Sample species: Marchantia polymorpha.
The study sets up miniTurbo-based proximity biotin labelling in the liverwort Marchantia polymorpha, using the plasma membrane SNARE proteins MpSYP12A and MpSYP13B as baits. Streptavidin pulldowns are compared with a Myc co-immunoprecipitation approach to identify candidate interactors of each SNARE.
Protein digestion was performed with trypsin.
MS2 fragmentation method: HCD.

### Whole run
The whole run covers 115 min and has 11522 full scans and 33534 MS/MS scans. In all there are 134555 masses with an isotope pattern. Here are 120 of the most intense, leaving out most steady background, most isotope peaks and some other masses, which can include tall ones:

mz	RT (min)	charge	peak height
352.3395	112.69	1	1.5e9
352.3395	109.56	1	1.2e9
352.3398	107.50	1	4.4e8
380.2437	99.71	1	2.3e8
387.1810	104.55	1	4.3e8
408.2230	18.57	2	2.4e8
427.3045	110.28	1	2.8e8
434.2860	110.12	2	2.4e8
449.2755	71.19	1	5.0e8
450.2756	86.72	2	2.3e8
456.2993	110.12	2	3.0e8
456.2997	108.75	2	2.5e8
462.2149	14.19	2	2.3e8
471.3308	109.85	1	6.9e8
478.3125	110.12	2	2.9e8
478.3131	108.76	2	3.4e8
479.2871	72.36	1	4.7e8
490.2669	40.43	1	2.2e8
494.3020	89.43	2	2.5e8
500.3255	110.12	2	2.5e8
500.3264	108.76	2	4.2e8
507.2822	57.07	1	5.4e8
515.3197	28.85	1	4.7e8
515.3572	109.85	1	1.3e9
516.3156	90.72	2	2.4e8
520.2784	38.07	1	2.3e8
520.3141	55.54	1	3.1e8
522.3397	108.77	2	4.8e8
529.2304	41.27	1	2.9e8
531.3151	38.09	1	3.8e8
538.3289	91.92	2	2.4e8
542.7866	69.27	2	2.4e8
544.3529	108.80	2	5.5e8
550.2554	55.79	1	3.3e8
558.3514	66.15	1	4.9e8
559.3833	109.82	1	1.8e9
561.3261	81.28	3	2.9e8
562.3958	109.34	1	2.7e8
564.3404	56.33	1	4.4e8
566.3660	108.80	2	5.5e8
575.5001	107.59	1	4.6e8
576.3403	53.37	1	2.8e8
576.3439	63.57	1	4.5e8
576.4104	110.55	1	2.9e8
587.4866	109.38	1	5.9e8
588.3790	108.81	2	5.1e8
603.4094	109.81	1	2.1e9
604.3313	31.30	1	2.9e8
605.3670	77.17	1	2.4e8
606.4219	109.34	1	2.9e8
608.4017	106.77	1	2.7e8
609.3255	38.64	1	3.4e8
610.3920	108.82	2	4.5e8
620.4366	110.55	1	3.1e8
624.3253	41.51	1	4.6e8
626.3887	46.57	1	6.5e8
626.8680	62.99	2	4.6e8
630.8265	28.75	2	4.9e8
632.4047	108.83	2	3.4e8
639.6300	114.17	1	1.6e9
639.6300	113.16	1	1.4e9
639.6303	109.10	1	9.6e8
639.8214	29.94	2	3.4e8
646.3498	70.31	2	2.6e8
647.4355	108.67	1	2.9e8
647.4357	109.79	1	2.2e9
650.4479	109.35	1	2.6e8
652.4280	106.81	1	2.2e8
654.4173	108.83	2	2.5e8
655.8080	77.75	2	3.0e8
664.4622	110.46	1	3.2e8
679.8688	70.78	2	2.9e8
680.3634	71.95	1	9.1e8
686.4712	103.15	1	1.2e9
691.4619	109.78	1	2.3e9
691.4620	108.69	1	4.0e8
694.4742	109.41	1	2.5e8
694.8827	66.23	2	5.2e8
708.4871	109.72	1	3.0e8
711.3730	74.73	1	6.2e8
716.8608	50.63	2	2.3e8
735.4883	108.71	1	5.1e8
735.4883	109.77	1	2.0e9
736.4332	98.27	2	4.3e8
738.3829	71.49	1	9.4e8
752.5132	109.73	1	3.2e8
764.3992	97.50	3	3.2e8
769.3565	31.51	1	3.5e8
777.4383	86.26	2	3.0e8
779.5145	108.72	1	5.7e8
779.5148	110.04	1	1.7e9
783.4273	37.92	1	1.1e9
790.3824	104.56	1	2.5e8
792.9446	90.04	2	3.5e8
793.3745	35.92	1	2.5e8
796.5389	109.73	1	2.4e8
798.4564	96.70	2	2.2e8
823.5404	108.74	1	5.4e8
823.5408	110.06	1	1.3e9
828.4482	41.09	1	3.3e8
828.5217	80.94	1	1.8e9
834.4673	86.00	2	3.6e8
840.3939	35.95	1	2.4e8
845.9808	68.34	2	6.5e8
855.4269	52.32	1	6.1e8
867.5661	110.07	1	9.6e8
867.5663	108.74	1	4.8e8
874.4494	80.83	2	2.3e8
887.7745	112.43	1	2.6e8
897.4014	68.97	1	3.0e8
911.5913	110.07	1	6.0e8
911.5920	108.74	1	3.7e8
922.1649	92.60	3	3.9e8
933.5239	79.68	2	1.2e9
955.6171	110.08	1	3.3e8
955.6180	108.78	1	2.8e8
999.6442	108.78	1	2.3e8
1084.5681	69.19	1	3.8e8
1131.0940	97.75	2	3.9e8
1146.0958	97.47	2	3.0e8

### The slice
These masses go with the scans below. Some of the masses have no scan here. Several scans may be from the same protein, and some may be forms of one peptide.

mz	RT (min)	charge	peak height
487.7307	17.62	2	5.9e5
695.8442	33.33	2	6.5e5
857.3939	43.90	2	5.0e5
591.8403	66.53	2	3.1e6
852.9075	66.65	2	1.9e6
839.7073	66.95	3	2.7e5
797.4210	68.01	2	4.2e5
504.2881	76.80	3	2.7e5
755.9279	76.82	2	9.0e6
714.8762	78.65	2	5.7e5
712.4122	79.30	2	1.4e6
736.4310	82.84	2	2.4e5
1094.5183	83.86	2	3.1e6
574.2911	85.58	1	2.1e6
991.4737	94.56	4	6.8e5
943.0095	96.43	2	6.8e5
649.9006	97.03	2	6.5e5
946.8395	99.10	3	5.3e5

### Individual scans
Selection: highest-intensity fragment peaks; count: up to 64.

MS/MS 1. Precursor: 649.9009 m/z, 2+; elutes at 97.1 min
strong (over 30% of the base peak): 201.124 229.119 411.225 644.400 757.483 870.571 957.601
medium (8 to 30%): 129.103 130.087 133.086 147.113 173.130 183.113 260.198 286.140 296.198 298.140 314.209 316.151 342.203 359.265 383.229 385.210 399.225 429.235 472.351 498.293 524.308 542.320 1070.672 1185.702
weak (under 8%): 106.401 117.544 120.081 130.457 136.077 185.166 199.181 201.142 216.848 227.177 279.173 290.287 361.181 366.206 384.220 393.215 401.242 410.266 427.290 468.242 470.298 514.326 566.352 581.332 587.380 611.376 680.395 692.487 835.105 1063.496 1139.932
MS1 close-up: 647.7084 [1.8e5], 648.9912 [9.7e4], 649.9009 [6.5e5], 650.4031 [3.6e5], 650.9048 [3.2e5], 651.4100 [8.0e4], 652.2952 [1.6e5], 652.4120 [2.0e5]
Identified fragments:
147.113 y1 +K
260.198 y2 +L
359.265 y3 +V
472.351 y4 +I
587.380 y5 +D
644.400 y6 +G
757.483 y7 +L
870.571 y8 +I
957.601 y9 +S
1185.702 y11 +DL
229.119 b2 +LD
342.203 b3 +L
429.235 b4 +S
542.320 b5 +I
129.103 y1-H2O
130.087 y1-NH3
470.298 y9-H2O++
411.225 b4-H2O
524.308 b5-H2O
201.124 a2
314.209 a3
401.242 a4
514.326 a5
199.181 int. IL-CO
227.177 int. IL
286.140 int. LGD
298.140 int. DLS-H2O
316.151 int. DLS
385.210 int. GDIV
399.225 int. ILGD
427.290 int. LSIL
Best match: LDLSILGDIVLK
ID confidence: confident, 99%
Source protein: Peptidase A1 domain-containing protein (Mp_3g22800, A0AAF6B3Q7)

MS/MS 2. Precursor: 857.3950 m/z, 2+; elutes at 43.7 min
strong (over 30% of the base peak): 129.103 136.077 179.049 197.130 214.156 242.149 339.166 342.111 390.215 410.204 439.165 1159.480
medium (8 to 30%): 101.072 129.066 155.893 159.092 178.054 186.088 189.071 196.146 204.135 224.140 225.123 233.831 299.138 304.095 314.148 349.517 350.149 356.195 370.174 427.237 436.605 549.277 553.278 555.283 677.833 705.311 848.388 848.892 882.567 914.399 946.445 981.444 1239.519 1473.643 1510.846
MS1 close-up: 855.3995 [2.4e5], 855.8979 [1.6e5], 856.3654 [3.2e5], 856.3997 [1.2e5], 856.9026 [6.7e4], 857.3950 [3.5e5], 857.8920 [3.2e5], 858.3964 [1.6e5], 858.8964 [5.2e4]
Identified fragments:
179.049 y1 +C[Carbamidomethyl]
342.111 y2 +Y
914.399 y7
1159.480 y10 +GTS
242.149 b2 +QI
356.195 b3 +N
427.237 b4 +A
555.283 b5 +Q
224.140 b2-H2O
225.123 b2-NH3
339.166 b3-NH3
410.204 b4-NH3
677.833 b13-H2O++
101.072 a1
214.156 a2
848.388 prec-H2O++
848.892 prec-NH3++
186.088 int. NA
314.148 int. NAQ
136.077 Y immonium
Best match: QINAQGTSDSEKLYC[Carbamidomethyl]
ID confidence: confident, 99%
Source protein: ATP synthase subunit alpha, mitochondrial (ATPA, P26854)

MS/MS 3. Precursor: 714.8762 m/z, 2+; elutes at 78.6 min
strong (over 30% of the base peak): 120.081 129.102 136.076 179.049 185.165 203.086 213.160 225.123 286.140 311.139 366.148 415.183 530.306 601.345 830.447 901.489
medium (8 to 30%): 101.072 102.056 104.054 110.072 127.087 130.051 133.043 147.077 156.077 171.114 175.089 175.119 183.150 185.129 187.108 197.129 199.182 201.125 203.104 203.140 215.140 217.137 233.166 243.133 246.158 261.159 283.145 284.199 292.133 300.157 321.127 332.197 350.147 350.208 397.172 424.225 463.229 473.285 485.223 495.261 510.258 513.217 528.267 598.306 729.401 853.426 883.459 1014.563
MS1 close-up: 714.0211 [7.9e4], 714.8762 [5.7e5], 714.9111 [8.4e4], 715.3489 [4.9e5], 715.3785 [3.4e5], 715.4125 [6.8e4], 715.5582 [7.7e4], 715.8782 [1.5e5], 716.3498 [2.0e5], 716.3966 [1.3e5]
Identified fragments:
175.119 y1 +R
246.158 y2 +A
473.285 y5 +GGI
530.306 y6 +G
601.345 y7 +A
729.401 y8 +Q
830.447 y9 +T
901.489 y10 +A
1014.563 y11 +L
130.051 b1 +[Acetyl]-S
243.133 b2 +L
300.157 b3 +G
415.183 b4 +D
528.267 b5 +L
225.123 b2-H2O
397.172 b4-H2O
510.258 b5-H2O
102.056 a1
215.140 a2
286.140 int. LGD
101.072 Q immonium
Best match: [Acetyl]-SLGDLATQAGGGIAR
ID confidence: confident, 99%
Source protein: Methyltransferase (AXG93_3005s1130, A0A176WLD1)

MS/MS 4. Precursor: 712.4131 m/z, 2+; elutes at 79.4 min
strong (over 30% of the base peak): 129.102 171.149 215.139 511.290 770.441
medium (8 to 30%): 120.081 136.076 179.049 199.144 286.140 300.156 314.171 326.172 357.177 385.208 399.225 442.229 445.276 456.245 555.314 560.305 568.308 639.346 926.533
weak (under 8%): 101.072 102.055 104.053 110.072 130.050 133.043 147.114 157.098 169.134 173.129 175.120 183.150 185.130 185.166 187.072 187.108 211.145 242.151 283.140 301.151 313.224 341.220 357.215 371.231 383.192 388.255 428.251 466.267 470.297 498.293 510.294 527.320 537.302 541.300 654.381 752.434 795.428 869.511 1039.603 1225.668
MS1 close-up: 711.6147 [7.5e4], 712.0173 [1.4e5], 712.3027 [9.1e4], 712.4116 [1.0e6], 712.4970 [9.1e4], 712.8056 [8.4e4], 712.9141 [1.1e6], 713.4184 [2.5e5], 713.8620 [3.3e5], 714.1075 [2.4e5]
Identified fragments:
388.255 y4
445.276 y5 +G
560.305 y6 +D
770.441 y8 +PI
869.511 y9 +V
926.533 y10 +G
199.144 b2 +VV
314.171 b3 +D
385.208 b4 +A
498.293 b5 +L
555.314 b6 +G
654.381 b7 +V
185.130 y2-H2O
242.151 y3-H2O
371.231 y4-NH3
428.251 y5-NH3
752.434 y8-H2O
537.302 b6-H2O
171.149 a2
357.215 a4
470.297 a5
527.320 a6
129.102 int. GV-CO
157.098 int. GV
183.150 int. PI-CO
187.072 int. DA
211.145 int. PI
286.140 int. VDA
300.156 int. DAL
301.151 int. DGK
326.172 int. PID
341.220 int. ALGV
357.177 int. DALG
383.192 int. PIDG
399.225 int. VDAL
511.290 int. PIDGK
568.308 int. PIDGKG
Best match: VVDALGVPIDGKGAL
ID confidence: confident, 99%
Source protein: ATP synthase subunit alpha, mitochondrial (ATPA, P26854)

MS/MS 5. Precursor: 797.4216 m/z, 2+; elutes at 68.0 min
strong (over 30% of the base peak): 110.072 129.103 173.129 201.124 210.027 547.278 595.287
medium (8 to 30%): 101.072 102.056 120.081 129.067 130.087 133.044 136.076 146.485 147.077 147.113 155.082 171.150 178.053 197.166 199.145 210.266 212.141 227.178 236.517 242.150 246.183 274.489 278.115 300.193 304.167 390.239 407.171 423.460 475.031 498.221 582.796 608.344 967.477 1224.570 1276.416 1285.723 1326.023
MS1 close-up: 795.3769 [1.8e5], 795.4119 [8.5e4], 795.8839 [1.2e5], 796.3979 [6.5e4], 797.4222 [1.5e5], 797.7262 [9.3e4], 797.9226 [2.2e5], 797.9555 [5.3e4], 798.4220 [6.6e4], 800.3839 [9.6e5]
Identified fragments:
147.113 y1 +K
246.183 y2 +V
390.239 y4 +SG
608.344 y6 +FA
967.477 y9 +MVE
129.103 y1-H2O
130.087 y1-NH3
101.072 Q immonium
102.056 E immonium
120.081 F immonium
Best match: KIQAGEMVEFASGVK
ID confidence: probable, 90%
Source protein: ATP synthase subunit alpha, mitochondrial (ATPA, P26854)

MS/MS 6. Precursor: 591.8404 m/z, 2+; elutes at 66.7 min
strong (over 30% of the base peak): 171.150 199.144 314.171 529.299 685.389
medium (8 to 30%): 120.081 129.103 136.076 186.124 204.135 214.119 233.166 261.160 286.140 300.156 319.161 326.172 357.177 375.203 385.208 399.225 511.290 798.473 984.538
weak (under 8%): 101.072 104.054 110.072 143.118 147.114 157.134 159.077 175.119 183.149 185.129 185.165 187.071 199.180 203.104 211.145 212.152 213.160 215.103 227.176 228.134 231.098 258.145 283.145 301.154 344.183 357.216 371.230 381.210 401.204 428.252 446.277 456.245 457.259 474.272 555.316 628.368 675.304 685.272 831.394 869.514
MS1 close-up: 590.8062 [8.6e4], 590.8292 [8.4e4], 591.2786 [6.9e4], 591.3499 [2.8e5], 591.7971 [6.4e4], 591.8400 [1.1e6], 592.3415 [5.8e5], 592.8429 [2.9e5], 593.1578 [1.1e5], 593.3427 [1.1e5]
Compared with scan 4, this peptide measures about 241.15 Da lighter. Recurring here: that scan's b2, b3, b4 and b6. Shifted by that mass: scan 4's y4 to 147.114 (y1 here), y5 to 204.135 (y2 here), y6 to 319.161 (y3 here), y8 to 529.299 (y5 here), y9 to 628.368 (y6 here).
Identified fragments:
147.114 y1 +K
204.135 y2 +G
319.161 y3 +D
529.299 y5 +PI
628.368 y6 +V
685.389 y7 +G
798.473 y8 +L
869.514 y9 +A
984.538 y10 +D
199.144 b2 +VV
314.171 b3 +D
385.208 b4 +A
555.316 b6 +LG
129.103 y1-H2O
186.124 y2-H2O
301.154 y3-H2O
511.290 y5-H2O
171.150 a2
357.216 a4
157.134 int. AL-CO
159.077 int. DA-CO
183.149 int. PI-CO
185.129 int. AL
187.071 int. DA
211.145 int. PI
215.103 int. VD
286.140 int. VDA
300.156 int. DAL
326.172 int. PID
357.177 int. DALG
399.225 int. VDAL
Best match: VVDALGVPIDGK
ID confidence: confident, 99%
Source protein: ATP synthase subunit alpha, mitochondrial (ATPA, P26854)

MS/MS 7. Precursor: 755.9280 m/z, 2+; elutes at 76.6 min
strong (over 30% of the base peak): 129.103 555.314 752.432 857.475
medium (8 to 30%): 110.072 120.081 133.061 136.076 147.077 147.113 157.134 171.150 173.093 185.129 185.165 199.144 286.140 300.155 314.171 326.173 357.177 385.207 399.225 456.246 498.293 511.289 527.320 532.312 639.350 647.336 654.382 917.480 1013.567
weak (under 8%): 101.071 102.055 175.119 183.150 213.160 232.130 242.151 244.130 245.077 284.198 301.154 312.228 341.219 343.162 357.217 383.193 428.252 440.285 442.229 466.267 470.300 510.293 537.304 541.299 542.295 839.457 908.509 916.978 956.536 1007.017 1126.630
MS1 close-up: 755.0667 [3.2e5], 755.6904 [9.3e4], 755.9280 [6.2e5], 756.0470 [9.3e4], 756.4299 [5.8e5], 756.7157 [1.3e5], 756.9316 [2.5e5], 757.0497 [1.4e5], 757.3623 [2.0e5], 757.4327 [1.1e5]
Against scan 4, this peptide measures about 87.03 Da heavier. The peaks in common include that scan's b2, b3, b4, b5, b6 and b7. Shifted by that mass: that scan's y5 to 532.312 (y6 here), y6 to 647.336 (y7 here), y8 to 857.475 (y9 here), y9 to 956.536 (y10 here), y10 to 1013.567 (y11 here).
Identified fragments:
532.312 y6
647.336 y7 +D
857.475 y9 +PI
956.536 y10 +V
1013.567 y11 +G
199.144 b2 +VV
314.171 b3 +D
385.207 b4 +A
498.293 b5 +L
555.314 b6 +G
654.382 b7 +V
839.457 y9-H2O
537.304 b6-H2O
171.150 a2
357.217 a4
470.300 a5
527.320 a6
242.151 int. ALG
286.140 int. VDA
300.155 int. DAL
326.173 int. PID
341.219 int. ALGV
357.177 int. DALG
383.193 int. PIDG
399.225 int. VDAL
511.289 int. PIDGK
Best match: VVDALGVPIDGKGALS
ID confidence: confident, 99%
Source protein: ATP synthase subunit alpha, mitochondrial (ATPA, P26854)

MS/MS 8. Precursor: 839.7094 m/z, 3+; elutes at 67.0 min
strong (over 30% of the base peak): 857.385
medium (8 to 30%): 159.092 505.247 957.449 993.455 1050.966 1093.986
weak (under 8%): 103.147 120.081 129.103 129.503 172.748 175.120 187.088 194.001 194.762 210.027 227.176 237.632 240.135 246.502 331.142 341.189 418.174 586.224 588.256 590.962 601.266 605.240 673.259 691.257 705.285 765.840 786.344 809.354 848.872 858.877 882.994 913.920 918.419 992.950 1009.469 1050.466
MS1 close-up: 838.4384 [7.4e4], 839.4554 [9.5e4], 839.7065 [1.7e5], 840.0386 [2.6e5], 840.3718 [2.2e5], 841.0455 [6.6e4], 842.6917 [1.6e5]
Identified fragments: none made
Best match: unidentified

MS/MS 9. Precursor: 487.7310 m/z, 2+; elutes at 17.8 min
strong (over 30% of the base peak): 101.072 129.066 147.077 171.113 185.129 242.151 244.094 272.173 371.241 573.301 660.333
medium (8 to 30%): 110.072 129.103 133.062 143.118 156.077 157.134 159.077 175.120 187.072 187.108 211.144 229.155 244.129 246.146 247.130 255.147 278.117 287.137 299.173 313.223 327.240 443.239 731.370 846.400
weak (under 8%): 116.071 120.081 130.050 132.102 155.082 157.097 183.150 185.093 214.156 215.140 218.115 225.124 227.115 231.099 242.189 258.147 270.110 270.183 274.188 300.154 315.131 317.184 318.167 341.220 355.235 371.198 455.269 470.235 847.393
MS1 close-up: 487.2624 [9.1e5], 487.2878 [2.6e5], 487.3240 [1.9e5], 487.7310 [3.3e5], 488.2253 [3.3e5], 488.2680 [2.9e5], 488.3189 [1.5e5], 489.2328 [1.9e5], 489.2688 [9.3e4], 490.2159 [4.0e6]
Identified fragments:
175.120 y1 +R
272.173 y2 +P
371.241 y3 +V
573.301 y5 +SD
660.333 y6 +S
731.370 y7 +A
846.400 y8 +D
129.066 b2 +GA
244.094 b3 +D
315.131 b4 +A
255.147 y2-NH3
101.072 a2
287.137 a4
Best match: GADASSDVPR
ID confidence: confident, 99%
Source protein: DNA-directed RNA polymerase subunit (Mp_6g07700, A0AAF6BPM0)

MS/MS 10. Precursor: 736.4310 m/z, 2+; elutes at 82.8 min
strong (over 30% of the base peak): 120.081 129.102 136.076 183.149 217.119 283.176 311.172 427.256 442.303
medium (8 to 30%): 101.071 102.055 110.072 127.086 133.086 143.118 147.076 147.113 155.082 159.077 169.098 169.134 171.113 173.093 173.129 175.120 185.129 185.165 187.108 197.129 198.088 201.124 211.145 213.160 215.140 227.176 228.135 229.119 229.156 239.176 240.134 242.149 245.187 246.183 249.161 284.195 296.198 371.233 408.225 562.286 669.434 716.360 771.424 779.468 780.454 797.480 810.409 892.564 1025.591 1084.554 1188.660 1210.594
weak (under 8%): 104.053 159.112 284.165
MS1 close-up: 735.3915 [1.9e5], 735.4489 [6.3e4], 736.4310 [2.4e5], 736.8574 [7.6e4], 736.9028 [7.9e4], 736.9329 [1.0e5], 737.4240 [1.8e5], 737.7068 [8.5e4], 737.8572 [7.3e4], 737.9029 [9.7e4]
Identified fragments:
147.113 y1 +K
246.183 y2 +V
442.303 y4 +PV
669.434 y7 +GAV
797.480 y8 +Q
1025.591 y10 +DI
1188.660 y11 +Y
171.113 b2 +IG
284.195 b3 +L
562.286 b5 +YD
129.102 y1-H2O
229.156 y2-NH3
780.454 y8-NH3
143.118 a2
228.135 int. GAV
296.198 int. VPV
101.071 Q immonium
136.076 Y immonium
Best match: IGLYDIQGAVPVVK
ID confidence: confident, 99%
Source protein: Sec23/Sec24 trunk domain-containing protein (AXG93_4601s1180, A0A176VYY2)

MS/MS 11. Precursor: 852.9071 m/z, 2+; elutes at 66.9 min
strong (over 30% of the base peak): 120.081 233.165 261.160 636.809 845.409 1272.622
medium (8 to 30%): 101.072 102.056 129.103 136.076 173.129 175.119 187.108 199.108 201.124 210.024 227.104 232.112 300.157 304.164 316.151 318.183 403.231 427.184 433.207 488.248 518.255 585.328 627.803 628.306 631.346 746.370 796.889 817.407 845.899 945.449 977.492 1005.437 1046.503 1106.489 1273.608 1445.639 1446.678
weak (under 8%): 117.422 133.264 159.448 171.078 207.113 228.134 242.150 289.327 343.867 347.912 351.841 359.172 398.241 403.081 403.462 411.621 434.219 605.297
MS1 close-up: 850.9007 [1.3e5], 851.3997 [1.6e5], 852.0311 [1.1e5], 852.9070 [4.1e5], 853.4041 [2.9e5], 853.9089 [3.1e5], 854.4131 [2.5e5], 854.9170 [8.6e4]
Identified fragments:
175.119 y1 +R
304.164 y2 +E
403.231 y3 +V
518.255 y4 +D
631.346 y5 +I
746.370 y6 +D
817.407 y7 +A
945.449 y8 +Q
1046.503 y9 +T
1272.622 y11 +PE
636.809 y11++
261.160 b2 +FI
318.183 b3 +G
433.207 b4 +D
627.803 y11-H2O++
628.306 y11-NH3++
233.165 a2
199.108 int. PE-CO
227.104 int. PE
300.157 int. ADI
101.072 Q immonium
102.056 E immonium
120.081 F immonium
Best match: FIGDPETQADIDVER
ID confidence: confident, 99%
Source protein: DNA-directed RNA polymerase subunit (Mp_6g07700, A0AAF6BPM0)

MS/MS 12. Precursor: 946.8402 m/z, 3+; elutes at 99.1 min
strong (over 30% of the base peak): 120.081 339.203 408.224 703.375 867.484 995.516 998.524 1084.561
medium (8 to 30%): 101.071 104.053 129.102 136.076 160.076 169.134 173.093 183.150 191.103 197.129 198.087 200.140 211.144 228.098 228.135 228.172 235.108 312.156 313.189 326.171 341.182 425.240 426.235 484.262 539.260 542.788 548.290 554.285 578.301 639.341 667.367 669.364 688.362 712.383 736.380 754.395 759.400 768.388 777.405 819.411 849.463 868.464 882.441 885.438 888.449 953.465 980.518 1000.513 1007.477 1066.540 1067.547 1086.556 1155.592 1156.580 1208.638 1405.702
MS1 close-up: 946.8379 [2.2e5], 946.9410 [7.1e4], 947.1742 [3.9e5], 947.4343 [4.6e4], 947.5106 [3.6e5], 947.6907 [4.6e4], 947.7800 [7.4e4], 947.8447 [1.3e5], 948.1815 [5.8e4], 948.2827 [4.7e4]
Identified fragments:
688.362 y6
759.400 y7 +A
888.449 y8 +E
1084.561 y10 +PV
542.788 y10++
1155.592 y11 +A
578.301 y11++
1086.556 y20++
211.144 b2 +IP
425.240 b4 +VD
667.367 b6 +LE
754.395 b7 +S
867.484 b8 +I
998.524 b9 +M
1066.540 y10-H2O
1067.547 y10-NH3
736.380 b7-H2O
849.463 b8-H2O
980.518 b9-H2O
183.150 a2
169.134 int. PV-CO
197.129 int. PV
200.140 int. NI-CO
228.135 int. NI
235.108 int. SF
312.156 int. PVD
326.171 int. PVE
339.203 int. PLQ
426.235 int. PLQS
554.285 int. PVDLE
101.071 Q immonium
104.053 M immonium
120.081 F immonium
Best match: IPVDLESIMPLQSFLAPVEANKENIA
ID confidence: probable, 90%
Source protein: Sec23/Sec24 trunk domain-containing protein (AXG93_4601s1180, A0A176VYY2)

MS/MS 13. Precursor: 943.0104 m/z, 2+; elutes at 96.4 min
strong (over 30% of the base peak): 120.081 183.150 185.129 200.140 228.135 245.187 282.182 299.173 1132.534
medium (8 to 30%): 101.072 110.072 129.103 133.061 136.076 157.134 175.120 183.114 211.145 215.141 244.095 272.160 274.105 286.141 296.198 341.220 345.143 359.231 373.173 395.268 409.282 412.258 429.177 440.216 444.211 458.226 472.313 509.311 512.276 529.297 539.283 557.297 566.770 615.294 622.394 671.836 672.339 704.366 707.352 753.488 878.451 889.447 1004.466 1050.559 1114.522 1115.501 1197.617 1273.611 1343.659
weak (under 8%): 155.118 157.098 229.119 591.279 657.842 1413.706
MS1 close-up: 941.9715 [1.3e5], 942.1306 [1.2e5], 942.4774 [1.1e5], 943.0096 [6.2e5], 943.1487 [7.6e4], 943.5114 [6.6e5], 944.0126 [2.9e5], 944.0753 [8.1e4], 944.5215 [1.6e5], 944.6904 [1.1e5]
Identified fragments:
245.187 y2 +LL
359.231 y3 +N
472.313 y4 +L
753.488 y7 +PIA
185.129 b2 +LA
272.160 b3 +S
458.226 b5 +GE
557.297 b6 +V
704.366 b7 +F
889.447 b9 +GQ
1004.466 b10 +D
1132.534 b11 +Q
1413.706 b14 +PIA
341.220 y3-H2O
440.216 b5-H2O
539.283 b6-H2O
1114.522 b11-H2O
1115.501 b11-NH3
157.134 a2
529.297 a6
274.105 int. SGE
282.182 int. PIA
286.141 int. GEV
299.173 int. ALN
345.143 int. ASGE
373.173 int. SGEV
395.268 int. PIAL
412.258 int. IALN
429.177 int. GQDQ
509.311 int. PIALN
622.394 int. PIALNL
101.072 Q immonium
120.081 F immonium
Best match: LASGEVFGQDQPIALNLL
ID confidence: confident, 99%
Source protein: malate dehydrogenase (NADP(+)) (MARPO_0031s0108, A0A2R6X7Q8)

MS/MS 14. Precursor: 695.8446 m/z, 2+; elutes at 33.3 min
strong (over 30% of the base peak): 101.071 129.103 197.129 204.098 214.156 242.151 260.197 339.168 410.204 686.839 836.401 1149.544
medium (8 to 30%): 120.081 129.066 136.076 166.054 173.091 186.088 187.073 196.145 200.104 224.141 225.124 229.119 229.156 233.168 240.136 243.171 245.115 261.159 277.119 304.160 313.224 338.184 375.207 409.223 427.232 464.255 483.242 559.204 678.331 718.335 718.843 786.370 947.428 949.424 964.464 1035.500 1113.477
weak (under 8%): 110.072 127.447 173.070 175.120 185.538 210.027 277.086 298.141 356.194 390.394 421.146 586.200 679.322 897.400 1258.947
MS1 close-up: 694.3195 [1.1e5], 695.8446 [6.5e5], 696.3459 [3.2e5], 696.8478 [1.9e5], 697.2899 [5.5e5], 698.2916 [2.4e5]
Against scan 2, the neutral mass is about 323.10 Da lighter. Shared peaks include scan 2's b2, b3 and b4.
Identified fragments:
260.197 y2 +KL
678.331 y6
836.401 y8 +GT
964.464 y9 +Q
1035.500 y10 +A
1149.544 y11 +N
242.151 b2 +QI
356.194 b3 +N
427.232 b4 +A
243.171 y2-NH3
947.428 y9-NH3
224.141 b2-H2O
225.124 b2-NH3
338.184 b3-H2O
339.168 b3-NH3
409.223 b4-H2O
410.204 b4-NH3
1113.477 b11-H2O
101.071 a1
214.156 a2
686.839 prec-H2O++
186.088 int. NA
200.104 int. AQ
Best match: QINAQGTSDSEKL
ID confidence: confident, 99%
Source protein: ATP synthase subunit alpha, mitochondrial (ATPA, P26854)

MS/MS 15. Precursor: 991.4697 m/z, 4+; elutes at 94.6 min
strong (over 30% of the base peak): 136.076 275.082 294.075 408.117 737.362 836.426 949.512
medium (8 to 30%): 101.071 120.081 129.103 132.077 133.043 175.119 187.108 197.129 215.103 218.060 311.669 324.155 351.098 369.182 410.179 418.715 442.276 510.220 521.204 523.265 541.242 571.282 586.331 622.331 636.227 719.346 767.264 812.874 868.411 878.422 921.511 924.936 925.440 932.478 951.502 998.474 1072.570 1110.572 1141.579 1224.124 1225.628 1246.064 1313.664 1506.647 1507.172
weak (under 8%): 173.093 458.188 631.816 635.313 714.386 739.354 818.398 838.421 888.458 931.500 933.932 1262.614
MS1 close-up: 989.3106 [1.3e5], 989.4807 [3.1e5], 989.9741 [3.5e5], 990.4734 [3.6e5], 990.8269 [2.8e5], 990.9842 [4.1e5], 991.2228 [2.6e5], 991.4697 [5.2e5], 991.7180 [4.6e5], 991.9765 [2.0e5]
Identified fragments: none made
Best match: none found

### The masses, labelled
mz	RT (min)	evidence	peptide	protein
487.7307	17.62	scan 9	GADASSDVPR	DNA-directed RNA polymerase subunit (A0AAF6BPM0)
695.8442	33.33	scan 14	QINAQGTSDSEKL	ATPA
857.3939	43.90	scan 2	QINAQGTSDSEKLYC[Carbamidomethyl]	ATPA
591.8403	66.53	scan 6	VVDALGVPIDGK	ATPA
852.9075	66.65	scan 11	FIGDPETQADIDVER	DNA-directed RNA polymerase subunit (A0AAF6BPM0)
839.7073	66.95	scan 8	unlabelled	-
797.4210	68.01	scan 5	KIQAGEMVEFASGVK	ATPA
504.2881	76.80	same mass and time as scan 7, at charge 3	VVDALGVPIDGKGALS	ATPA
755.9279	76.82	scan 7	VVDALGVPIDGKGALS	ATPA
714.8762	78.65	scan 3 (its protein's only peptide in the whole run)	[Acetyl]-SLGDLATQAGGGIAR	Methyltransferase (A0A176WLD1) (rests on one peptide)
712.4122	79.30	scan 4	VVDALGVPIDGKGAL	ATPA
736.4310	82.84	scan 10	IGLYDIQGAVPVVK	Sec23/Sec24 trunk domain-containing protein (A0A176VYY2)
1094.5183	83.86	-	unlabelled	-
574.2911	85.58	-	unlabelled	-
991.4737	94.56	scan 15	unlabelled	-
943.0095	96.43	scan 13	LASGEVFGQDQPIALNLL	malate dehydrogenase (NADP(+)) (A0A2R6X7Q8)
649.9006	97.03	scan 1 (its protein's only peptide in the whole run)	LDLSILGDIVLK	Peptidase A1 domain-containing protein (A0AAF6B3Q7) (rests on one peptide)
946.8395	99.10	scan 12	IPVDLESIMPLQSFLAPVEANKENIA	Sec23/Sec24 trunk domain-containing protein (A0A176VYY2)

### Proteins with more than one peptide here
- Scans 2, 4, 5, 6, 7 and 14: 6 peptides of ATP synthase subunit alpha, mitochondrial (ATPA, P26854). These scans cover residues 47-61, 108-123 and 189-203 of its 513 residues.
- Scans 9 and 11: 2 peptides of DNA-directed RNA polymerase subunit (Mp_6g07700, A0AAF6BPM0). These scans cover residues 561-570 and 869-883 of its 1687 residues.
- Scans 10 and 12: 2 peptides of Sec23/Sec24 trunk domain-containing protein (AXG93_4601s1180, A0A176VYY2). These scans cover residues 168-181 and 193-218 of its 755 residues.